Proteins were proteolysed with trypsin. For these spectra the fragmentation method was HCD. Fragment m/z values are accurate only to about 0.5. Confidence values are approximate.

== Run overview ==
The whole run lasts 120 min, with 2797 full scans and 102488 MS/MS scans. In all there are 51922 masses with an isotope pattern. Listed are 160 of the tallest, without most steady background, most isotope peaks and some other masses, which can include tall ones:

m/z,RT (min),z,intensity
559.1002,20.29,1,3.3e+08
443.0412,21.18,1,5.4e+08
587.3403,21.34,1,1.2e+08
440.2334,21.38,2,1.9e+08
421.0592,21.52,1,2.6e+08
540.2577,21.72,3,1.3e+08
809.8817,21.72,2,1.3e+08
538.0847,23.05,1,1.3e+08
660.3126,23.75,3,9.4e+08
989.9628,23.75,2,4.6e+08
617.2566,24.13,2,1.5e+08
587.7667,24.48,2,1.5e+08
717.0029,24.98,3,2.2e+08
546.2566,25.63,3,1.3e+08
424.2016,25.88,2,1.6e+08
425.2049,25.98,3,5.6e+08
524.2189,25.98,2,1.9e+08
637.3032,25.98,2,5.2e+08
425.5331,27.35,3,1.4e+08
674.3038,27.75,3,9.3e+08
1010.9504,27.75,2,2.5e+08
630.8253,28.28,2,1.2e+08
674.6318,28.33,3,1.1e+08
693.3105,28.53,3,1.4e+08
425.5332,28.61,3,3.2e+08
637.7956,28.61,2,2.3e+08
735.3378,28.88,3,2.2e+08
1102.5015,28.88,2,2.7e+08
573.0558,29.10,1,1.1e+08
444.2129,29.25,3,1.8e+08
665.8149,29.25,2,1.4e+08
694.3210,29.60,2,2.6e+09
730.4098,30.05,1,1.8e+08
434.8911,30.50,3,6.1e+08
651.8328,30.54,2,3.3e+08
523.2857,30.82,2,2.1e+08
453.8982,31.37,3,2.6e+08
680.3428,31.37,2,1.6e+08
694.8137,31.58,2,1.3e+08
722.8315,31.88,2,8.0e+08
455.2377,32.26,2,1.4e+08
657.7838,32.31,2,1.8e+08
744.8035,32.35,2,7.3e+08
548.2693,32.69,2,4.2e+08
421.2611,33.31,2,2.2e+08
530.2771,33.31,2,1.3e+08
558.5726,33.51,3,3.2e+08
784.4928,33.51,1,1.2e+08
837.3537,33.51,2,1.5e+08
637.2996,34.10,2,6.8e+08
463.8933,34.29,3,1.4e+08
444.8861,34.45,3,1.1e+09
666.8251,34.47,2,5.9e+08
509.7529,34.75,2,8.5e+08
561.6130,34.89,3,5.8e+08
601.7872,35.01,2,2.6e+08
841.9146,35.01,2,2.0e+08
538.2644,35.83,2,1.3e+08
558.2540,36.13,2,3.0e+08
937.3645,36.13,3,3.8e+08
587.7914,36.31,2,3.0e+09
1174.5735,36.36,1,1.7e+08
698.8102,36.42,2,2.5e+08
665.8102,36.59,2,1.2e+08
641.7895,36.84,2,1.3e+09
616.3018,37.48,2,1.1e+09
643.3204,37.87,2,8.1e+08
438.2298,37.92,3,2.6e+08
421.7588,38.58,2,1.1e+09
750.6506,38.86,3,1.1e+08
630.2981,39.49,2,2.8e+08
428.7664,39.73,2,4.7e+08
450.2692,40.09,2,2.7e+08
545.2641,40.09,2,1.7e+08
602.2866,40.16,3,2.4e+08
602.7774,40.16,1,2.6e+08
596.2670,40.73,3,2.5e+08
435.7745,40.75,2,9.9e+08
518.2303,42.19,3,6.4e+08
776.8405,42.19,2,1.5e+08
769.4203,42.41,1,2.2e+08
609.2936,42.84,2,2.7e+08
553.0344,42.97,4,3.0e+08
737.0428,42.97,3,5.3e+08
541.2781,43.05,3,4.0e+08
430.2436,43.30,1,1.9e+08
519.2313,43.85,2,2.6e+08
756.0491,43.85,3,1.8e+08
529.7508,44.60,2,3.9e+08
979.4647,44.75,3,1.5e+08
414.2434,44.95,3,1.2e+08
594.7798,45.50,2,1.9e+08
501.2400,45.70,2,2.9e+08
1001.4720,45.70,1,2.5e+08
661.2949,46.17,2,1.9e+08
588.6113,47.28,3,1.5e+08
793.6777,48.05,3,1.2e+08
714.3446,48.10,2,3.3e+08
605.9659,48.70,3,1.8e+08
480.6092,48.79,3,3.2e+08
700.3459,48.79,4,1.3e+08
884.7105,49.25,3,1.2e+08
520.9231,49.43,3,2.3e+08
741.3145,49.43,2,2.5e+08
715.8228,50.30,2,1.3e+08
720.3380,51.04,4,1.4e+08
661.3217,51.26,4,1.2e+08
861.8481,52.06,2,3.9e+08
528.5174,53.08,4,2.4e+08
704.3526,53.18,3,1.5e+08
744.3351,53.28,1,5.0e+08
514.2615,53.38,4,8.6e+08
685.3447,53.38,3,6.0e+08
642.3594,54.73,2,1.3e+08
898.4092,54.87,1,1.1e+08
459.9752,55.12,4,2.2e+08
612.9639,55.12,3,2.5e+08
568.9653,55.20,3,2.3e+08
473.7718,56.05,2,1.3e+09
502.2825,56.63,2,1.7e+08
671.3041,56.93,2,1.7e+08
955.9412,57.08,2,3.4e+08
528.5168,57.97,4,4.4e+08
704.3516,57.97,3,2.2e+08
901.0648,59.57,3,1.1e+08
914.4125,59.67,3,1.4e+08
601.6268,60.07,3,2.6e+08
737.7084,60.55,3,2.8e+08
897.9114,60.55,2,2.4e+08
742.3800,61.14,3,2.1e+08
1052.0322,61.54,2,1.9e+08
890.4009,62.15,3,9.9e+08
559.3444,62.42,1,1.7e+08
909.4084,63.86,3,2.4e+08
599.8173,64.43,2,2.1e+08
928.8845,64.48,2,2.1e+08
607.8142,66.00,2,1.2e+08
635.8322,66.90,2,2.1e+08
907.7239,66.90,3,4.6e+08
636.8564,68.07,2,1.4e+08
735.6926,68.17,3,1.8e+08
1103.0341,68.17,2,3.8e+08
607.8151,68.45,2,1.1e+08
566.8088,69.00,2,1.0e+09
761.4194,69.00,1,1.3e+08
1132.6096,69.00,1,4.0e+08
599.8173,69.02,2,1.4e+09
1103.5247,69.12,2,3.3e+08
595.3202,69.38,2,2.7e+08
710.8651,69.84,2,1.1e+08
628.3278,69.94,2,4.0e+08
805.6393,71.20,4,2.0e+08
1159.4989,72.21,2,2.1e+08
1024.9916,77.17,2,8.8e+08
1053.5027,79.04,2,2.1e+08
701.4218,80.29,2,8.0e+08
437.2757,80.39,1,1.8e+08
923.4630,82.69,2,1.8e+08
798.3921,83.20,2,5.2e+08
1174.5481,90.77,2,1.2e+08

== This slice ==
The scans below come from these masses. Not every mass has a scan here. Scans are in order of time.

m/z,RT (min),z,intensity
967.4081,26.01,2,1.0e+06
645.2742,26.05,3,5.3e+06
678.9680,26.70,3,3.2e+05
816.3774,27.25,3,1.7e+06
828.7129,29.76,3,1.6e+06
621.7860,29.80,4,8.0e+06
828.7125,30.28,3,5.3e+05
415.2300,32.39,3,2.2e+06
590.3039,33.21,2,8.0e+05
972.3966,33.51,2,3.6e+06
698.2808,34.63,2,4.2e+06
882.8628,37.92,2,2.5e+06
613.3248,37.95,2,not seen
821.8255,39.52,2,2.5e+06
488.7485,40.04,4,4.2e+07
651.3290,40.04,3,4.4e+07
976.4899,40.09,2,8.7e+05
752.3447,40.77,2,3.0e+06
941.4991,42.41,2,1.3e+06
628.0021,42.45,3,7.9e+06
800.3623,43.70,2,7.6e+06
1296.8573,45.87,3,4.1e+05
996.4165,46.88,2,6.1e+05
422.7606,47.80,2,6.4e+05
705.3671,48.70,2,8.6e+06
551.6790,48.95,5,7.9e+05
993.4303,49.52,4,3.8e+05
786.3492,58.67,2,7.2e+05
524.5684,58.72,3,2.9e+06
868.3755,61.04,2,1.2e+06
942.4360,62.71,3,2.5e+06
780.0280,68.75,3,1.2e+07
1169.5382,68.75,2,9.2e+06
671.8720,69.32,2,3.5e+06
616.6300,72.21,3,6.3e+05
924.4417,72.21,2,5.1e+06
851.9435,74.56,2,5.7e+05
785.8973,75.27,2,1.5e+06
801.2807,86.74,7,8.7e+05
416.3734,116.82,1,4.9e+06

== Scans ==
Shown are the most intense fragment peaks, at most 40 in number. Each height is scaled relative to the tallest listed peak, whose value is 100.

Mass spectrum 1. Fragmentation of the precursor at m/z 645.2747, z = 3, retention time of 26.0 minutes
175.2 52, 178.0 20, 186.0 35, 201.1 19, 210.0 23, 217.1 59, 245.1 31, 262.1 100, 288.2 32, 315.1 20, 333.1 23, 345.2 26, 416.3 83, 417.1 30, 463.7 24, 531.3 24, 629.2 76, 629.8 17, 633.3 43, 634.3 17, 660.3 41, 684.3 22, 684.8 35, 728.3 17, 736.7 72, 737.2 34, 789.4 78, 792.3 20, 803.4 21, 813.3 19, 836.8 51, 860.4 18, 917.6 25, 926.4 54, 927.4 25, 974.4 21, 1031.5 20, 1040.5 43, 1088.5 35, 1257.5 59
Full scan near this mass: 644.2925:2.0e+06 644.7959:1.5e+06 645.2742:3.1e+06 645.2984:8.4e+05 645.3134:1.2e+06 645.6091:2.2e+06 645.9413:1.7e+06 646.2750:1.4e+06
Interpretation: FNAESQGC(+57.02)NHEEDAAVR (confident, 99%)
Fragment assignments:
175.2	y1
245.1	b2-NH3
262.1	b2
315.1	b3-H2O
333.1	b3
345.2	y3
416.3	y4
417.1	y4 13C
463.7	y8^2
531.3	y5
629.2	y11^2
660.3	y6
684.3	y12-H2O^2
728.3	y13-NH3^2 or y13-H2O^2
736.7	y13^2
789.4	y7
792.3	y14-H2O^2
836.8	y15^2
926.4	y8
927.4	y8 13C
1040.5	y9
1257.5	y11

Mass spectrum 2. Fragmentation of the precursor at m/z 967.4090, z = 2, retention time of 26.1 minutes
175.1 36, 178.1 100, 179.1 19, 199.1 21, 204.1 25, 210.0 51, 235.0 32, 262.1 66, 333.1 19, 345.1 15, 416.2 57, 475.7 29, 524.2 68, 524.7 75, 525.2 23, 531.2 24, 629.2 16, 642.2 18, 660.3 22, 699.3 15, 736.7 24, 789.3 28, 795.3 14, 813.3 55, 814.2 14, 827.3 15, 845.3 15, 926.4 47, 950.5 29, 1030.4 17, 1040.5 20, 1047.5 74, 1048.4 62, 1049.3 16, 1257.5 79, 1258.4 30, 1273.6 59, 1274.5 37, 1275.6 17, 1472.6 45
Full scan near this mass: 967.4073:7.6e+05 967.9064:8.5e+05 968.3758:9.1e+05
The same neutral mass as scan 1, in a different charge state and at about the same time. Recurring here: scan 1's y3, y4, y7, y8, y9, y11, y11^2 and y13^2.
Interpretation: FNAESQGC(+57.02)NHEEDAAVR (confident, 99%)
Fragment assignments:
175.1	y1
262.1	b2
333.1	b3
345.1	y3
416.2	y4
531.2	y5 or b5-H2O
629.2	y11^2
642.2	y6-H2O
660.3	y6 or b6-NH3
736.7	y13^2
789.3	y7
795.3	b14^2
926.4	y8
1040.5	y9
1257.5	y11
1258.4	y11 13C
1472.6	y13

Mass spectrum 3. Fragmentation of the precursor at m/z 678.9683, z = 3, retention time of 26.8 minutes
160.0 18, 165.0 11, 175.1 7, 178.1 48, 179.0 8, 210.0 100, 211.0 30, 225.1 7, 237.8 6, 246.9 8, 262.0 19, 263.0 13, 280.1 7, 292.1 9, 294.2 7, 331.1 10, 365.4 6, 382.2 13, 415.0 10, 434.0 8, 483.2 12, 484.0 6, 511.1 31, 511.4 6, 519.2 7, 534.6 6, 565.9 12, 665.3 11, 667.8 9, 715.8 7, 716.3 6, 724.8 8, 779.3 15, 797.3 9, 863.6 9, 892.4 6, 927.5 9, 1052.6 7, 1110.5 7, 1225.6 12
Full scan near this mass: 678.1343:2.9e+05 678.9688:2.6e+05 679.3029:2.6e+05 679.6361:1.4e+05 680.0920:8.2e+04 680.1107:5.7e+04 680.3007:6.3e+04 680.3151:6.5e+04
Interpretation: RPGAEPGNEGSTAHSYNQY (confident, 99%)
Fragment assignments:
292.1	y2-H2O
294.2	b3-NH3
382.2	b4
483.2	b10^2 or a5
511.1	b5
665.3	b7
715.8	b15-H2O^2
724.8	b15^2
779.3	b8
797.3	b16-H2O^2
863.6	b17^2
927.5	b18^2
1110.5	y10-NH3

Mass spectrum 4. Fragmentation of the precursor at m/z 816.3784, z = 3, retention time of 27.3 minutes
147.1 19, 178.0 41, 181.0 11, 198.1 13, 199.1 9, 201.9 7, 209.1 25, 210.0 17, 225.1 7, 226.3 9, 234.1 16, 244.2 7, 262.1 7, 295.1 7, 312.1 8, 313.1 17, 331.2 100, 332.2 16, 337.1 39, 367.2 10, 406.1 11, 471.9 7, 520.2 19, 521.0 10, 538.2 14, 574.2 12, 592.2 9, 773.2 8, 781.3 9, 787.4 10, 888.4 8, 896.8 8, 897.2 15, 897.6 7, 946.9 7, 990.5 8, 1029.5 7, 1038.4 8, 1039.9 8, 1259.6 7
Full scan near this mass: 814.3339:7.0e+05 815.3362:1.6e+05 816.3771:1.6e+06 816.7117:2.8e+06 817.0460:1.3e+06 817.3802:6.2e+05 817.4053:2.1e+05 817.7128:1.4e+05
Interpretation: EPQNSVSSEETDDNKQNTLPSK (fairly confident, 90%)
Fragment assignments:
147.1	y1
178.0	b3^2
209.1	b2-H2O
234.1	y2
313.1	y3-H2O
331.2	y3
337.1	b3-H2O
538.2	b5-H2O
787.4	y7
897.2	y16^2
946.9	y17^2
990.5	y18^2
1029.5	y9
1259.6	y11

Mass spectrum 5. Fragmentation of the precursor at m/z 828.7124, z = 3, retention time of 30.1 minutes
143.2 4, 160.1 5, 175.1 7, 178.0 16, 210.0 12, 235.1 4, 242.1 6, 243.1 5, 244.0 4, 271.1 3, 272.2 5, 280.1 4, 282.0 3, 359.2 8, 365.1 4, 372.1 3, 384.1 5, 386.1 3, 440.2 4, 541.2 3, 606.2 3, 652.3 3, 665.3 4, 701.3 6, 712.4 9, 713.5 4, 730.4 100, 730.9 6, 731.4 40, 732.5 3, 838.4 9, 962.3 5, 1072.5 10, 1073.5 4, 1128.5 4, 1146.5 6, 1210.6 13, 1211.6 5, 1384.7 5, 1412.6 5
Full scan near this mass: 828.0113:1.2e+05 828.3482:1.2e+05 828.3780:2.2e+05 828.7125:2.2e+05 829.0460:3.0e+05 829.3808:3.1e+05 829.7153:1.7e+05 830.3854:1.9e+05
Interpretation: C(+57.02)IC(+57.02)RPGFAPSHEPHHC(+57.02)TPARP (fairly confident, 90%)
Fragment assignments:
271.1	y5^2
272.2	y2
440.2	y4
541.2	y5
701.3	y6
838.4	y7
962.3	b8
1072.5	y9
1073.5	y9 13C
1128.5	b10-H2O
1146.5	b10
1412.6	b12

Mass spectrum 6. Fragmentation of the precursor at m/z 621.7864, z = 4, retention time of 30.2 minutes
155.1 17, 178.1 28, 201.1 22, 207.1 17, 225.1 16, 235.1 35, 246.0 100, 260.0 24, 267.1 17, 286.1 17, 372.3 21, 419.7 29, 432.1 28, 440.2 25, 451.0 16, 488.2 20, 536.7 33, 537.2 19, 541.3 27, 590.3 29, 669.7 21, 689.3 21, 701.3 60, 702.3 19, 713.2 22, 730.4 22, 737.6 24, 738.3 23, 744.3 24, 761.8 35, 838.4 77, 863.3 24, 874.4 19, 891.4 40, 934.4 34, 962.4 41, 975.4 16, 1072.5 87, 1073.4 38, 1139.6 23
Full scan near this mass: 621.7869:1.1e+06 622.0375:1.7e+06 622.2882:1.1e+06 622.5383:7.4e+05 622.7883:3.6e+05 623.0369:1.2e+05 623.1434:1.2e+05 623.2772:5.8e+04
Same neutral mass as scan 5, at another charge and at about the same time. Shared peaks include that scan's b8, y4, y5, y6, y7 and y9.
Interpretation: C(+57.02)IC(+57.02)RPGFAPSHEPHHC(+57.02)TPARP (confident, 99%)
Fragment assignments:
246.0	a2
419.7	y7^2
440.2	y4
488.2	y8^2
536.7	y9^2
541.3	y5
590.3	b4
669.7	y11^2
701.3	y6
702.3	y6 13C
713.2	y12^2
744.3	b6
761.8	y13^2
838.4	y7
874.4	b7-NH3
891.4	b7
934.4	a8
962.4	b8
975.4	y8
1072.5	y9
1073.4	y9 13C

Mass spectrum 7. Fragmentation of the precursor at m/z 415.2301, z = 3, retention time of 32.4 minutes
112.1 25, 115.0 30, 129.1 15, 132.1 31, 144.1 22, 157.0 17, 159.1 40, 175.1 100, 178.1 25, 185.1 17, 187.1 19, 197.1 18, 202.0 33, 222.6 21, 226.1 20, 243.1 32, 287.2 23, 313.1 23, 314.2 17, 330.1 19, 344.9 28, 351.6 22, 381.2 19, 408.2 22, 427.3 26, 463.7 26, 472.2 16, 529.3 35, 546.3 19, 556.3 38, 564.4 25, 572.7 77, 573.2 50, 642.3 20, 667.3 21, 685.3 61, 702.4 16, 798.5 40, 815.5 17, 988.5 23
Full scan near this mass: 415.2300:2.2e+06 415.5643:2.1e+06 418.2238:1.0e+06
Interpretation: VSNQLEELRR (confident, 99%)
Fragment assignments:
157.0	y1-H2O
159.1	a2
175.1	y1
187.1	b2
222.6	y3^2
287.2	y4^2
351.6	y5^2
408.2	y6^2
427.3	y3-NH3
472.2	y7^2
529.3	y8^2
572.7	y9^2
573.2	y4
702.4	y5
815.5	y6

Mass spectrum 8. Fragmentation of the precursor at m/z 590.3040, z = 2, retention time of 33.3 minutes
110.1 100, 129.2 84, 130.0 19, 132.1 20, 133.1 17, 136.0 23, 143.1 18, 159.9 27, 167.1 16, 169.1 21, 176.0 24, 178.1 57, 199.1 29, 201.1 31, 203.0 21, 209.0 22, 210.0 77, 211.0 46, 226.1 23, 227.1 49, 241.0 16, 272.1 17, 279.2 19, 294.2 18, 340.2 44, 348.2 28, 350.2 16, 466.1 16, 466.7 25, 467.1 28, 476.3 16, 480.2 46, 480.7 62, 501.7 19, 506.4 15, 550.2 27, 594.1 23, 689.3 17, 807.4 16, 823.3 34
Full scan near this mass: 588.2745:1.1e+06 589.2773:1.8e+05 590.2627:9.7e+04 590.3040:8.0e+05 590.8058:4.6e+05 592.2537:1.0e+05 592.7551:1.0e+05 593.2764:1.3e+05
Interpretation: QDEEKPLHAL (confident, 99%)
Fragment assignments:
110.1	immonium H
132.1	y1
203.0	y2
226.1	b2-H2O
227.1	b2-NH3
340.2	y3
550.2	y5
807.4	y7

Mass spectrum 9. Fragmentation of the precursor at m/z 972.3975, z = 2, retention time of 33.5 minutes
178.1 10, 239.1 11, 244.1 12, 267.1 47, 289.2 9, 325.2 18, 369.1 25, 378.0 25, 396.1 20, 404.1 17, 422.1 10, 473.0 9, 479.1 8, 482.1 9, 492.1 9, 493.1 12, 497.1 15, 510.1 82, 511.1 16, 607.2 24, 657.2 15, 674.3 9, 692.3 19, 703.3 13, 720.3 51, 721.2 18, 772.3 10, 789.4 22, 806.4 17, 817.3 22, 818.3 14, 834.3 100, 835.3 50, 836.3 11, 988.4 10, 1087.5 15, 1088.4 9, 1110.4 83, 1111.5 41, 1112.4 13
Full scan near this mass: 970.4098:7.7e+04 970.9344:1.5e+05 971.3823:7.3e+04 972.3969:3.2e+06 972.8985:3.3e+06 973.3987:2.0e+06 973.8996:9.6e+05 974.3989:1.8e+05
Interpretation: HEENPINPGVDQC(+57.02)C(+57.02)TSS (confident, 99%)
Fragment assignments:
239.1	a2
267.1	b2
378.0	b3-H2O
396.1	b3
482.1	a4
492.1	b4-H2O
493.1	b4-NH3
510.1	b4
511.1	b4 13C
607.2	b5
692.3	a6
703.3	b6-NH3
720.3	b6
721.2	b6 13C
806.4	a7
817.3	b7-NH3
818.3	b7-NH3 13C
834.3	b7
835.3	b7 13C
988.4	b9
1087.5	b10
1088.4	b10 13C
1110.4	y10
1111.5	y10 13C

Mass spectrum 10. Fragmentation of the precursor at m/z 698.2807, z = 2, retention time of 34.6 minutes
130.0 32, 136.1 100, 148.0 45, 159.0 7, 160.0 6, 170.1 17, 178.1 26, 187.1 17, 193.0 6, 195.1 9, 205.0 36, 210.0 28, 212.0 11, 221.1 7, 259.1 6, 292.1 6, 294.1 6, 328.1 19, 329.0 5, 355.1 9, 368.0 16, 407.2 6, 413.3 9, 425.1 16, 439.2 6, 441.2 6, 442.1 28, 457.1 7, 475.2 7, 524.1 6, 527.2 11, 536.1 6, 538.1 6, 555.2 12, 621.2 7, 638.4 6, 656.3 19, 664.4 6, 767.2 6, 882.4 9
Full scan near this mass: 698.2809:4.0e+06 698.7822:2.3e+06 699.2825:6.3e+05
Interpretation: NPDDITNEEYGE (confident, 99%)
Fragment assignments:
130.0	y1-H2O
136.1	immonium Y
148.0	y1
195.1	b2-NH3
205.0	y2
212.0	b2
368.0	y3
425.1	b4-NH3
442.1	b4
527.2	a5
538.1	b5-NH3
555.2	b5
656.3	b6
882.4	b8-NH3

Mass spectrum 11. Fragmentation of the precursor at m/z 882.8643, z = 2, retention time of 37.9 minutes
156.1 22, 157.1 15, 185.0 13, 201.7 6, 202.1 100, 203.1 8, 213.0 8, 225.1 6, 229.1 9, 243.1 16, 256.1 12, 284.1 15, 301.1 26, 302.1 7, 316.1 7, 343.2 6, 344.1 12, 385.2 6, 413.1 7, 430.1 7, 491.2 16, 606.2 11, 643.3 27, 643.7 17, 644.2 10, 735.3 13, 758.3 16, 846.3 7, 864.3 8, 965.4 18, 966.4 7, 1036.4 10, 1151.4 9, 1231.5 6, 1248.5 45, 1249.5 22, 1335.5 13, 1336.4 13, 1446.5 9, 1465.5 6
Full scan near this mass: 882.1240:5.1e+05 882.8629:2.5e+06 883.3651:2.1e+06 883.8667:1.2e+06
Interpretation: SNVESPDATEEDFTSH (confident, 99%)
Fragment assignments:
156.1	y1
185.0	b2-NH3
202.1	b2
225.1	y2-H2O
243.1	y2
284.1	b3-NH3
301.1	b3
344.1	y3
413.1	b4-NH3
430.1	b4
491.2	y4
606.2	y5
735.3	y6
846.3	y7-H2O
864.3	y7
965.4	y8
966.4	y8 13C
1036.4	y9
1151.4	y10
1231.5	y11-NH3
1248.5	y11
1249.5	y11 13C
1335.5	y12
1336.4	y12 13C
1446.5	y13-H2O

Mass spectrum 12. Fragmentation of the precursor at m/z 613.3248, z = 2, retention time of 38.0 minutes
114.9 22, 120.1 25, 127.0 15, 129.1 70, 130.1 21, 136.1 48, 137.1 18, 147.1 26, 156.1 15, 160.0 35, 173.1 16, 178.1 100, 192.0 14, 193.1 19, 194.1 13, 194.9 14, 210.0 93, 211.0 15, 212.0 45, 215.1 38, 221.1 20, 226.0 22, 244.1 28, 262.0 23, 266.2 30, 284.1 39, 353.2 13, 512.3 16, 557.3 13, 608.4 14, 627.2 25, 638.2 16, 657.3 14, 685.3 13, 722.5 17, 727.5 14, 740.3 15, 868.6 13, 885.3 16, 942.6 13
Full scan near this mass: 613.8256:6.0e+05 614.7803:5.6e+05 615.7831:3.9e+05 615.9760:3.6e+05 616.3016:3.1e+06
Interpretation: LEDKLDLDHK (confident, 99%)
Fragment assignments:
129.1	y1-H2O
147.1	y1
215.1	a2
266.2	y2-H2O
284.1	y2
512.3	y4
627.2	y5
722.5	y6-H2O
740.3	y6
868.6	y7
942.6	b8

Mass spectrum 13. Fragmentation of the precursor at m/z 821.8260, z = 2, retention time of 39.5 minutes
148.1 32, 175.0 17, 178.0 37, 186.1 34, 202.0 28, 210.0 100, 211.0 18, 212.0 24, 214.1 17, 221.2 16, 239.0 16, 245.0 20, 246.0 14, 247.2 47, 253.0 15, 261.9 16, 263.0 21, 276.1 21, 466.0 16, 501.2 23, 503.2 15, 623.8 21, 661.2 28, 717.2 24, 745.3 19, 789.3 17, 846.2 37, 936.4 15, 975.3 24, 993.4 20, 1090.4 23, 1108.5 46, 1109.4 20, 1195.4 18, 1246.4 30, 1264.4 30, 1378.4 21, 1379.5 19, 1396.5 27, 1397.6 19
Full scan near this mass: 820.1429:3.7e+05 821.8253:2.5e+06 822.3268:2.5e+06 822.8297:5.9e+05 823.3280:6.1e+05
Interpretation: GDFQC(+57.02)HTFDSSNVE (confident, 99%)
Fragment assignments:
148.1	y1
247.2	y2
717.2	a6
745.3	b6
846.2	b7
975.3	b8-H2O
993.4	b8
1090.4	b9-H2O
1108.5	b9
1109.4	b9 13C
1195.4	y10 or b10
1264.4	b11-H2O
1396.5	b12
1397.6	b12 13C

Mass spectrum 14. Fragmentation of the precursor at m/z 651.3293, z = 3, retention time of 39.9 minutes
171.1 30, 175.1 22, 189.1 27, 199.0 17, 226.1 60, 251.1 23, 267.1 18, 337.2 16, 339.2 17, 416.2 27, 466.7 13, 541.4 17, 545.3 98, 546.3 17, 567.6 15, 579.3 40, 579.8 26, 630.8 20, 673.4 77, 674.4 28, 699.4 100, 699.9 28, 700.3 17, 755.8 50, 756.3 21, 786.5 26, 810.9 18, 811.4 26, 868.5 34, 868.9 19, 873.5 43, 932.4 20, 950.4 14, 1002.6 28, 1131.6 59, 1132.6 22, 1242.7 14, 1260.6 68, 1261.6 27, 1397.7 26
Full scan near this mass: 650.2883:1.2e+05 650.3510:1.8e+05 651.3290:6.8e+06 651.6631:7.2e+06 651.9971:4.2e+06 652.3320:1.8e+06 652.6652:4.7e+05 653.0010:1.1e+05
Interpretation: ESPQLHEEESLKEQLR (confident, 99%)
Fragment assignments:
175.1	y1
189.1	a2
199.0	b2-H2O
337.2	y5^2
416.2	y3
466.7	b8-H2O^2 or y11^3
545.3	y4
546.3	y4 13C
579.3	y14^3
630.8	y10^2
673.4	y5
699.4	y11^2
755.8	y12^2
786.5	y6
810.9	y13-H2O^2
868.5	y14^2
873.5	y7
932.4	b8-H2O
950.4	b8
1002.6	y8
1131.6	y9
1132.6	y9 13C
1242.7	y10-H2O
1260.6	y10
1261.6	y10 13C
1397.7	y11

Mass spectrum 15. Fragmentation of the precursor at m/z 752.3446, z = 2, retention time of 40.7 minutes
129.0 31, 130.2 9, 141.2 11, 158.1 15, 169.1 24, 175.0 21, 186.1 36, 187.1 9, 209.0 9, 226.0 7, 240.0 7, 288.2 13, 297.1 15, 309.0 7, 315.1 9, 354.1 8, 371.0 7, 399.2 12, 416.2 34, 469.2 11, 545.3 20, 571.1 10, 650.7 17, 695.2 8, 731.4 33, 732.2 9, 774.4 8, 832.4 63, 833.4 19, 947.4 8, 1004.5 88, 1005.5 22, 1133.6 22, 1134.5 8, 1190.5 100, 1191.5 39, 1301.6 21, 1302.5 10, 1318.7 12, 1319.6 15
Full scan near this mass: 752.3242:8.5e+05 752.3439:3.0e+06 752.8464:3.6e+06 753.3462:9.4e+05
Interpretation: GQQGEGDTWEQLR (confident, 99%)
Fragment assignments:
158.1	a2 or y1-NH3
169.1	b2-NH3
175.0	y1
186.1	b2
288.2	y2
297.1	b3-NH3
354.1	b4-NH3
371.0	b4
399.2	y3-NH3
416.2	y3
545.3	y4
731.4	y5
732.2	y5 13C
832.4	y6
833.4	y6 13C
947.4	y7
1004.5	y8
1005.5	y8 13C
1133.6	y9
1134.5	y9 13C
1190.5	y10
1191.5	y10 13C
1301.6	y11-NH3 or a12
1318.7	y11

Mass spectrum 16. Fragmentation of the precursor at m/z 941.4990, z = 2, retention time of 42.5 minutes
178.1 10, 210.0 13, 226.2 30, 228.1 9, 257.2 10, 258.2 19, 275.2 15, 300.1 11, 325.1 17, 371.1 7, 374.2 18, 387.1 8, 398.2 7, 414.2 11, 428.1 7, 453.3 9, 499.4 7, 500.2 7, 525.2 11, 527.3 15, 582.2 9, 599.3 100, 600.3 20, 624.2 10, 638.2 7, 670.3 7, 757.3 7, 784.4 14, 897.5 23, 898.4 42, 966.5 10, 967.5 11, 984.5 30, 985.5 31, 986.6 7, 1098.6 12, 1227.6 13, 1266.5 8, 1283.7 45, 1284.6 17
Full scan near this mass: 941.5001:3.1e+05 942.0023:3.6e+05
Interpretation: KVGELQELSPSDPQVQK (confident, 99%)
Fragment assignments:
210.0	b2-H2O
228.1	b2
257.2	a3
258.2	y2-NH3
275.2	y2
374.2	y3
414.2	b4
499.4	a5
527.3	b5
582.2	y5-NH3
599.3	y5
600.3	y5 13C
638.2	b6-NH3
784.4	b7
897.5	b8
898.4	y8
966.5	b9-H2O
967.5	b9-NH3
984.5	b9
985.5	y9
986.6	y9 13C
1098.6	y10
1227.6	y11
1266.5	b12-NH3
1283.7	b12
1284.6	b12 13C

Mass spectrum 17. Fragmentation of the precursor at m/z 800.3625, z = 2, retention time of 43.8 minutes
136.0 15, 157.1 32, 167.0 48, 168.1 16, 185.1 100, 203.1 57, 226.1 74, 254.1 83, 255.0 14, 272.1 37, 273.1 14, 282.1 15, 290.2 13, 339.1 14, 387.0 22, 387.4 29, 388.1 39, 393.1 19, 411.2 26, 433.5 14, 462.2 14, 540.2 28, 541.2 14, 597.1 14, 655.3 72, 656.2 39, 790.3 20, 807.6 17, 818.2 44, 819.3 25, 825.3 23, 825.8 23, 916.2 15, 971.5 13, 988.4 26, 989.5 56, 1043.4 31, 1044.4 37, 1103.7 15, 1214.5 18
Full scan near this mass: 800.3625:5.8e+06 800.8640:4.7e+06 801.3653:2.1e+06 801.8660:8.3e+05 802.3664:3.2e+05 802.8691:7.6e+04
Interpretation: LGPPSEEDYPQPSSP (fairly confident, 90%)
Fragment assignments:
136.0	immonium Y
203.1	y2
290.2	y3
387.4	y4
825.3	b8
988.4	b9

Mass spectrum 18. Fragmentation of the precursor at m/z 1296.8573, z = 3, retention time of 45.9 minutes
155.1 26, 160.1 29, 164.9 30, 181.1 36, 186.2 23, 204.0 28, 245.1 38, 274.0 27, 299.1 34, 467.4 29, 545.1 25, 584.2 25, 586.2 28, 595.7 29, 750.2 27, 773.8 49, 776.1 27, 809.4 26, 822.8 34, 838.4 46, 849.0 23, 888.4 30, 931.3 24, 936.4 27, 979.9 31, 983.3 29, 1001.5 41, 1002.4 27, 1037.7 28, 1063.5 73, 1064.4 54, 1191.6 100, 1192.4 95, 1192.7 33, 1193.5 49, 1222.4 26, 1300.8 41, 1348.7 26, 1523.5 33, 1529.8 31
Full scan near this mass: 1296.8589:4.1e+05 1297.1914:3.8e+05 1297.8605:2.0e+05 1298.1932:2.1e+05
Interpretation: no reliable match

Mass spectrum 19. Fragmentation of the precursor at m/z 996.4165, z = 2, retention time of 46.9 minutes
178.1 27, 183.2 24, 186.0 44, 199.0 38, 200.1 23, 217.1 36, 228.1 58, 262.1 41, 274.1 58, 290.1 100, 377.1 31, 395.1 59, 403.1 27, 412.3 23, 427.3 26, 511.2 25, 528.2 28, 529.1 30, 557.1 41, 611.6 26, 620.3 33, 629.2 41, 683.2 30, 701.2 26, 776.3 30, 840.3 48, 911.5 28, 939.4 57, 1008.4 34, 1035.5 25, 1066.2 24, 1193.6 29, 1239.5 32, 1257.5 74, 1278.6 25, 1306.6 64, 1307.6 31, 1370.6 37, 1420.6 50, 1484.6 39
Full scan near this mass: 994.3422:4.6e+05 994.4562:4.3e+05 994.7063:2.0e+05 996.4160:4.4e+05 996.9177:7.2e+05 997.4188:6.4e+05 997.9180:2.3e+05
Interpretation: GQM(+15.99)SHPGEVC(+57.02)SALNLC(+57.02)ES (fairly confident, 85%)
Fragment assignments:
186.0	b2
217.1	y2-H2O
377.1	y3-H2O
395.1	y3
403.1	b4-NH3
529.1	a5
557.1	b5
629.2	b12^2
683.2	a7
840.3	b8
911.5	a9
939.4	b9
1239.5	b12-H2O
1257.5	b12
1370.6	b13
1484.6	b14

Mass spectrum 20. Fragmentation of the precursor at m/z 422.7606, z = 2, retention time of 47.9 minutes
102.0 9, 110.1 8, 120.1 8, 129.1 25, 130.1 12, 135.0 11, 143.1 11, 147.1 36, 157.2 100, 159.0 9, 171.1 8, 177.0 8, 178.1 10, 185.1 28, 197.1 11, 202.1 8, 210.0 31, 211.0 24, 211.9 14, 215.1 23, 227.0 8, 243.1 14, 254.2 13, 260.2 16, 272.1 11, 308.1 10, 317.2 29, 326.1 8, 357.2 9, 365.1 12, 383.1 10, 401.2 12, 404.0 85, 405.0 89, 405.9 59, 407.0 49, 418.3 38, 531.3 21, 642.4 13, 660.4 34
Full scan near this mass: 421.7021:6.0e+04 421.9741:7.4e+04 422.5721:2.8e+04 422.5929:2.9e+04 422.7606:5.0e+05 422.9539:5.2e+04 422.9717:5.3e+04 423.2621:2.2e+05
Interpretation: ALELTGLK (confident, 98%)
Fragment assignments:
129.1	y1-H2O
147.1	y1
157.2	a2
185.1	b2
210.0	y4^2
260.2	y2
317.2	y3
418.3	y4
531.3	y5
660.4	y6

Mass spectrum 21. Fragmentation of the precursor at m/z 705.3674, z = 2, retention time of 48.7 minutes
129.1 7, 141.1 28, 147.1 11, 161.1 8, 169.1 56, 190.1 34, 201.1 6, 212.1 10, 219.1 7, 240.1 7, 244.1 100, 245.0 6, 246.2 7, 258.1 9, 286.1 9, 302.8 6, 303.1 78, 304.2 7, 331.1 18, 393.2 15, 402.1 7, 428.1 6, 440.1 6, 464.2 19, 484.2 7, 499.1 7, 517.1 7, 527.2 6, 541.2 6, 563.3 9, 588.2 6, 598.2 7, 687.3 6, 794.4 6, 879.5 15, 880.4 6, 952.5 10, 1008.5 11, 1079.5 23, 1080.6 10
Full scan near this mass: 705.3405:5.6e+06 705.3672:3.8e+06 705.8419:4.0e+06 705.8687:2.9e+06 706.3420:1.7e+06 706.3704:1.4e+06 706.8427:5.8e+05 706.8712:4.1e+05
Interpretation: LGPVSAEGTTGPVPAG (leaning, 80%)
Fragment assignments:
129.1	y2-H2O
147.1	y2
240.1	a3
244.1	y3
440.1	y5
598.2	y7
794.4	b9-H2O
952.5	b11-H2O

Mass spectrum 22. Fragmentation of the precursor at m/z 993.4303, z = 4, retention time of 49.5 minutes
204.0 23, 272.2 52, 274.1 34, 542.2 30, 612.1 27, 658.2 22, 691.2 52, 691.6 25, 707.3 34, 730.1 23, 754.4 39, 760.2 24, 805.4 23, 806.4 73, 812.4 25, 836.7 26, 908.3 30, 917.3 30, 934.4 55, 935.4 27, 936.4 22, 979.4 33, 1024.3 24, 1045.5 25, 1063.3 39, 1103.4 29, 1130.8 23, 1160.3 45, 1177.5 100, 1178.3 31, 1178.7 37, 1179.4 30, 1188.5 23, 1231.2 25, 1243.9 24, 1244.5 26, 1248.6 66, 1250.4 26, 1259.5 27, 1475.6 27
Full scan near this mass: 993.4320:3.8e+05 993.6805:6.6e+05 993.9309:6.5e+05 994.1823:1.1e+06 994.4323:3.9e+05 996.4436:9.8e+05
Interpretation: no reliable match

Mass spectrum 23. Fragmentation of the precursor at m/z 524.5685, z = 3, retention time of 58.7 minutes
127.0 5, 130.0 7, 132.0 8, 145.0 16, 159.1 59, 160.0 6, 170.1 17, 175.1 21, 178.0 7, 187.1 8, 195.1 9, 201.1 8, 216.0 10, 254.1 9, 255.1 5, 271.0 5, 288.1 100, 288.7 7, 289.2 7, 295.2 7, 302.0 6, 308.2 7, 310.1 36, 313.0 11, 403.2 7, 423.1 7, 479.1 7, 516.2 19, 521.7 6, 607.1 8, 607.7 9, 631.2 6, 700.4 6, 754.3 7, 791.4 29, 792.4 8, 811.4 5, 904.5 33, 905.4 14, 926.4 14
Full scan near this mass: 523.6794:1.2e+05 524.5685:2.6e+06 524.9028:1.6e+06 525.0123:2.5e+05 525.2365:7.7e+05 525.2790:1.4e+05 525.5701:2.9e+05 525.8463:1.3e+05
Interpretation: DGWDGHLC(+57.02)DLDIR (confident, 99%)
Fragment assignments:
145.0	a2
159.1	immonium W
175.1	y1
288.1	y2
403.2	y3
516.2	y4
607.7	y10^2
631.2	y5
700.4	y11^2
791.4	y6
792.4	y6 13C
904.5	y7
905.4	y7 13C

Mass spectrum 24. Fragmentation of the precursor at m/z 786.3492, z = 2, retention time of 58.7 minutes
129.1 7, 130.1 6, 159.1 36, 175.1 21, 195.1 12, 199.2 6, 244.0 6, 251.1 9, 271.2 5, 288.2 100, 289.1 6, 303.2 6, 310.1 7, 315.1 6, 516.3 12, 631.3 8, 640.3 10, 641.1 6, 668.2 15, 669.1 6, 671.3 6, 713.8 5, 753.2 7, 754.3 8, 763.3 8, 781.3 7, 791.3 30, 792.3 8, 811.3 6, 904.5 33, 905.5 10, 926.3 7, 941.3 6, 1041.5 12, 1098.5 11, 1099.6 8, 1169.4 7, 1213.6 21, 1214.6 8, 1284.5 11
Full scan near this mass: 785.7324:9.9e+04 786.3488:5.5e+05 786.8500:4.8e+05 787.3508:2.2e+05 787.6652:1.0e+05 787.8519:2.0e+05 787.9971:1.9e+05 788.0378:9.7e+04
The same neutral mass as scan 23, in a different charge state and at about the same time. Recurring here: scan 23's y1, y2, y4, y5, y6 and y7.
Interpretation: DGWDGHLC(+57.02)DLDIR (confident, 99%)
Fragment assignments:
159.1	immonium W
175.1	y1
271.2	y2-NH3
288.2	y2
516.3	y4
631.3	y5
640.3	a6
668.2	b6
669.1	b6 13C
753.2	a7
763.3	b7-H2O
781.3	b7
791.3	y6
792.3	y6 13C
904.5	y7
905.5	y7 13C
941.3	b8
1041.5	y8
1098.5	y9
1099.6	y9 13C
1169.4	b10
1213.6	y10
1214.6	y10 13C
1284.5	b11

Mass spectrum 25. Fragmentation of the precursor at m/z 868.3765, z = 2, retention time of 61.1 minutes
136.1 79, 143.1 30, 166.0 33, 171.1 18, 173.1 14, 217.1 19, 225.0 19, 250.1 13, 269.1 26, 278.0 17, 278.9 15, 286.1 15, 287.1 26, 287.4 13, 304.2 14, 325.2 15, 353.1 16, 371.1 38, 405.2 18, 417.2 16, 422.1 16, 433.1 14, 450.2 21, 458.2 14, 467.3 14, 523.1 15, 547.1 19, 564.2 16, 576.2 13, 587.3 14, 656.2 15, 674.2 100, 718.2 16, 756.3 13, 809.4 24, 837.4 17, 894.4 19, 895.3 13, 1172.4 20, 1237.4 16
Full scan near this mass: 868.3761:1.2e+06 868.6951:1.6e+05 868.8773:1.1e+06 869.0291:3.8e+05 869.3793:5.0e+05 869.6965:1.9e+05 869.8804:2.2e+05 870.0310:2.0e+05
Interpretation: ATNYNPGSESTDYGIF (confident, 99%)
Fragment assignments:
136.1	immonium Y
166.0	y1
173.1	b2
269.1	b3-H2O
287.1	b3
422.1	a4
433.1	b4-NH3
450.2	b4
547.1	b5-NH3
564.2	b5
718.2	b7
1172.4	y11
1237.4	b12

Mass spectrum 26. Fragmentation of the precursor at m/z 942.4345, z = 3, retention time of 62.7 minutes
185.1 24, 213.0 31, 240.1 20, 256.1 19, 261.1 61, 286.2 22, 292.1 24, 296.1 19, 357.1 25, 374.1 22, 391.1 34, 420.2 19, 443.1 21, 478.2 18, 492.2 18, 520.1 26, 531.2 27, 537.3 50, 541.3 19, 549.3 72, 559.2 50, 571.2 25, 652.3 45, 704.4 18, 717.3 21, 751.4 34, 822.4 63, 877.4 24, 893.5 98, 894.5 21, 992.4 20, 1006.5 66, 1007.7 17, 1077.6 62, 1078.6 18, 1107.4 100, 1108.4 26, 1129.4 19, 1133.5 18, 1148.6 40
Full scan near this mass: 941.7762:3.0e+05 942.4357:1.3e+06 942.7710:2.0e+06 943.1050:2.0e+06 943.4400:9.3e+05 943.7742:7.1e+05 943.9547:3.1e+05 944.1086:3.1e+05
Interpretation: AGYKEPAC(+57.02)DDPDTEQAALAAVDYINK (confident, 99%)
Fragment assignments:
261.1	y2
292.1	b3
374.1	y3
420.2	b4
531.2	b5-H2O
537.3	y4
549.3	b5
652.3	y5
717.3	b7
751.4	y6
822.4	y7
877.4	b8
893.5	y8
894.5	y8 13C
992.4	b9
1006.5	y9
1077.6	y10
1078.6	y10 13C
1107.4	b10
1108.4	b10 13C
1148.6	y11

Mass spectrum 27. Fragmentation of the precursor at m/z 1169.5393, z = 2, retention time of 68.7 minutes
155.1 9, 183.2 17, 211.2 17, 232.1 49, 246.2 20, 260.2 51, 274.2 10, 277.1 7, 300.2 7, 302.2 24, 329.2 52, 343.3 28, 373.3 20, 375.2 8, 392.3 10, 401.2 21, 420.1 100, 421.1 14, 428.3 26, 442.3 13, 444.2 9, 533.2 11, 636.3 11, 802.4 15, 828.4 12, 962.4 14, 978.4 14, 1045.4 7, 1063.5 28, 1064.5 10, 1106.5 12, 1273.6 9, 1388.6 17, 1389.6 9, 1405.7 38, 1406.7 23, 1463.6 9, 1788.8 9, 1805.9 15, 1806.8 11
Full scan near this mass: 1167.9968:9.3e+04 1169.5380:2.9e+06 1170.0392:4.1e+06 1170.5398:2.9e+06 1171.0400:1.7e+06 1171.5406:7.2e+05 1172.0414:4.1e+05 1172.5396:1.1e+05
Interpretation: C(+57.02)VC(+57.02)LPGFVPSDKPNYC(+57.02)TPLN (fairly confident, 90%)
Fragment assignments:
232.1	a2
246.2	y2
260.2	b2
343.3	y3
392.3	a3
420.1	b3
421.1	b3 13C
444.2	y4
533.2	b4
978.4	y8
1106.5	y9
1388.6	y12-NH3
1389.6	y12-NH3 13C
1405.7	y12
1406.7	y12 13C
1788.8	y16-NH3
1805.9	y16
1806.8	y16 13C

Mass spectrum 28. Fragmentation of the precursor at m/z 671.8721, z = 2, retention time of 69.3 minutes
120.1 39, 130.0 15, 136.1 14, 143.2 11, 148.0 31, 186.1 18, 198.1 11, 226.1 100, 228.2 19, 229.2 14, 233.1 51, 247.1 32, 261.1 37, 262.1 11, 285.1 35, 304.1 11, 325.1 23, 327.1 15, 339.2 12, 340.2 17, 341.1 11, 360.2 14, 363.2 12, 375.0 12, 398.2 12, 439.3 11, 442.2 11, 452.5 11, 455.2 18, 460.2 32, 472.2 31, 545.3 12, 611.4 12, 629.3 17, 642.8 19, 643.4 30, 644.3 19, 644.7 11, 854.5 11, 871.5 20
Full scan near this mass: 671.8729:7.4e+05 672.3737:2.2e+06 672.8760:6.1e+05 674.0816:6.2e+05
Interpretation: LFVGQVLNPQVE (confident, 99%)
Fragment assignments:
120.1	immonium F
130.0	y1-H2O
148.0	y1
233.1	a2
247.1	y2
261.1	b2
360.2	b3
375.0	y3
472.2	y4
545.3	b5
854.5	b8-NH3
871.5	b8

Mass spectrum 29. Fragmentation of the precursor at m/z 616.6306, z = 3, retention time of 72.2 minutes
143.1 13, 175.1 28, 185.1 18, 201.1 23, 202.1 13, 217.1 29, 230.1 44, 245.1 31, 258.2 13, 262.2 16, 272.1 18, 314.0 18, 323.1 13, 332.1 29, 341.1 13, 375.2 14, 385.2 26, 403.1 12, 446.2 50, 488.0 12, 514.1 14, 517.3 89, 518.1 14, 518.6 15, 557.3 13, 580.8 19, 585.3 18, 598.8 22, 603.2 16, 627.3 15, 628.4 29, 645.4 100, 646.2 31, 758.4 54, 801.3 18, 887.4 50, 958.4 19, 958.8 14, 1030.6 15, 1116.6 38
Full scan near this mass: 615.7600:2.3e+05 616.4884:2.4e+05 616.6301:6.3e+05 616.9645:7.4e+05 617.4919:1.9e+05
Interpretation: DNEEPFSAAEIQAALSR (confident, 99%)
Fragment assignments:
175.1	y1
230.1	b2
262.2	y2
341.1	b3-H2O
375.2	y3
446.2	y4
517.3	y5
585.3	b5
627.3	y6-H2O
645.4	y6
758.4	y7
801.3	b7-H2O
887.4	y8
958.4	y9
1116.6	y11

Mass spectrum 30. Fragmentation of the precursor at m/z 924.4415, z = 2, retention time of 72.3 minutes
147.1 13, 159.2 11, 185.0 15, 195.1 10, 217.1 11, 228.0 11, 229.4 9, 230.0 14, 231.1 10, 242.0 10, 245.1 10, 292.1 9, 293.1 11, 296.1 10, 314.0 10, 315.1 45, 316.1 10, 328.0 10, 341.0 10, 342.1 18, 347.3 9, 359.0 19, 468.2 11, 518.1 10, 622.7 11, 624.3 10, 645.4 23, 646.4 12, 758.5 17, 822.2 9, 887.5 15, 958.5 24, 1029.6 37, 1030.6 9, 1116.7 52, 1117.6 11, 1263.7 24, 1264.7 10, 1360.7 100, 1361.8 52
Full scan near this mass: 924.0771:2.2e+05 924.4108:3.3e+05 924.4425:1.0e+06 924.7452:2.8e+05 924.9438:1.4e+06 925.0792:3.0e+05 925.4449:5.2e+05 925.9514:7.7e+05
Same neutral mass as scan 29, in a different charge state and at about the same time. Recurring here: scan 29's b2, y6, y7, y8, y9 and y11.
Interpretation: DNEEPFSAAEIQAALSR (confident, 99%)
Fragment assignments:
230.0	b2
245.1	y2-NH3
341.0	b3-H2O
342.1	b3-NH3
359.0	b3
645.4	y6
646.4	y6 13C
758.5	y7
887.5	y8
958.5	y9
1029.6	y10
1030.6	y10 13C
1116.7	y11
1117.6	y11 13C
1263.7	y12
1264.7	y12 13C
1360.7	y13
1361.8	y13 13C

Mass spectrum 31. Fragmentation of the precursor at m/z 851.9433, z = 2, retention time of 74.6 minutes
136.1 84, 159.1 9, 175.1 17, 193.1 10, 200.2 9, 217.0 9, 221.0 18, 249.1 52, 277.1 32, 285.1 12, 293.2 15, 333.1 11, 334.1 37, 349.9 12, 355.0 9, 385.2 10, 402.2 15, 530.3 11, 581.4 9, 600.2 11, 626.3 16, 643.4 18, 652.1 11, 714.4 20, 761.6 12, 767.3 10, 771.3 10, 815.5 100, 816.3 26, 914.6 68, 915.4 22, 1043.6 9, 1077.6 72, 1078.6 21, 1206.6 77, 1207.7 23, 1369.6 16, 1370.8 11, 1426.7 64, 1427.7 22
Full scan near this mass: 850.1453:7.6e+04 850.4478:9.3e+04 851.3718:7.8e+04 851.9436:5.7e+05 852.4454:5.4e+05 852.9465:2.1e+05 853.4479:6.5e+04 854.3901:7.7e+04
Interpretation: YLGYEYVTALQNLR (confident, 99%)
Fragment assignments:
175.1	y1
249.1	a2
277.1	b2
334.1	b3
385.2	y3-NH3
402.2	y3
530.3	y4
626.3	b5
643.4	y5
714.4	y6
771.3	b6-H2O
815.5	y7
816.3	y7 13C
914.6	y8
915.4	y8 13C
1077.6	y9
1078.6	y9 13C
1206.6	y10
1207.7	y10 13C
1369.6	y11
1426.7	y12
1427.7	y12 13C

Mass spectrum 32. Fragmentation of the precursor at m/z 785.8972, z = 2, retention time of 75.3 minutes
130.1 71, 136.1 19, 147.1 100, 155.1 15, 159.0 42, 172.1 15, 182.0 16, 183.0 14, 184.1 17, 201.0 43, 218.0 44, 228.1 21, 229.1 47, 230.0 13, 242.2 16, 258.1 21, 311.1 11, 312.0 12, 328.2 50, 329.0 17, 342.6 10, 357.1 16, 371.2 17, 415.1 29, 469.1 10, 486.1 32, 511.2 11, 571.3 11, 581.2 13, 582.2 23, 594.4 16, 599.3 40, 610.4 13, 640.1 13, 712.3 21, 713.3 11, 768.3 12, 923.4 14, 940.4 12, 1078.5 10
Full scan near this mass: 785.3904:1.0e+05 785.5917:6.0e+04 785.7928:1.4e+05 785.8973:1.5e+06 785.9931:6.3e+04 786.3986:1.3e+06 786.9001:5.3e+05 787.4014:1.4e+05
Interpretation: IDLQEINNWVQAQ (fairly confident, 90%) / LDLQEINNWVQAQ (doubtful, 10%)
Fragment assignments (top candidate):
147.1	y1
159.0	immonium W
201.0	a2
218.0	y2
229.1	b2
328.2	y3-H2O
571.3	a5
581.2	b5-H2O
582.2	b5-NH3
599.3	b5
712.3	b6
713.3	b6 13C
923.4	b8-NH3
940.4	b8

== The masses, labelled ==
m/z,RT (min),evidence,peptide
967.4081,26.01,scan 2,FNAESQGC(+57.02)NHEEDAAVR
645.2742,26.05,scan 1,FNAESQGC(+57.02)NHEEDAAVR
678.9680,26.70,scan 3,RPGAEPGNEGSTAHSYNQY
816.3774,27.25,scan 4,EPQNSVSSEETDDNKQNTLPSK
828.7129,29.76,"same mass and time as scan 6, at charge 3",C(+57.02)IC(+57.02)RPGFAPSHEPHHC(+57.02)TPARP
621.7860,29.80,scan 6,C(+57.02)IC(+57.02)RPGFAPSHEPHHC(+57.02)TPARP
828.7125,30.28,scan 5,C(+57.02)IC(+57.02)RPGFAPSHEPHHC(+57.02)TPARP
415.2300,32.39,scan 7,VSNQLEELRR
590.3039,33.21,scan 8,QDEEKPLHAL
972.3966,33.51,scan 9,HEENPINPGVDQC(+57.02)C(+57.02)TSS
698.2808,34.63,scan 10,NPDDITNEEYGE
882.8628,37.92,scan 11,SNVESPDATEEDFTSH
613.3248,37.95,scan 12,LEDKLDLDHK
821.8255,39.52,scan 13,GDFQC(+57.02)HTFDSSNVE
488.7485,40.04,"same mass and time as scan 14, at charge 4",ESPQLHEEESLKEQLR
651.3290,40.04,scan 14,ESPQLHEEESLKEQLR
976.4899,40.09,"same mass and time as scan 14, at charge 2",ESPQLHEEESLKEQLR
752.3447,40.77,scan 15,GQQGEGDTWEQLR
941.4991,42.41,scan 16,KVGELQELSPSDPQVQK
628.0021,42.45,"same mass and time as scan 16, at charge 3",KVGELQELSPSDPQVQK
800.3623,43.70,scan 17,LGPPSEEDYPQPSSP
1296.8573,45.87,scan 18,not assigned
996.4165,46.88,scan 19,GQM(+15.99)SHPGEVC(+57.02)SALNLC(+57.02)ES
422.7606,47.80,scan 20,ALELTGLK
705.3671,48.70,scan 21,LGPVSAEGTTGPVPAG (uncertain)
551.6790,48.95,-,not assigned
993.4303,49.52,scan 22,not assigned
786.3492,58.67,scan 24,DGWDGHLC(+57.02)DLDIR
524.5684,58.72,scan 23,DGWDGHLC(+57.02)DLDIR
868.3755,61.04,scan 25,ATNYNPGSESTDYGIF
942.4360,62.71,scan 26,AGYKEPAC(+57.02)DDPDTEQAALAAVDYINK
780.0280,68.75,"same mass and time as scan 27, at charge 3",C(+57.02)VC(+57.02)LPGFVPSDKPNYC(+57.02)TPLN
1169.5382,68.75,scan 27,C(+57.02)VC(+57.02)LPGFVPSDKPNYC(+57.02)TPLN
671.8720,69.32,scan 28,LFVGQVLNPQVE
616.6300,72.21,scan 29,DNEEPFSAAEIQAALSR
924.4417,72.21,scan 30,DNEEPFSAAEIQAALSR
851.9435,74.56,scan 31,YLGYEYVTALQNLR
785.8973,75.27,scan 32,IDLQEINNWVQAQ
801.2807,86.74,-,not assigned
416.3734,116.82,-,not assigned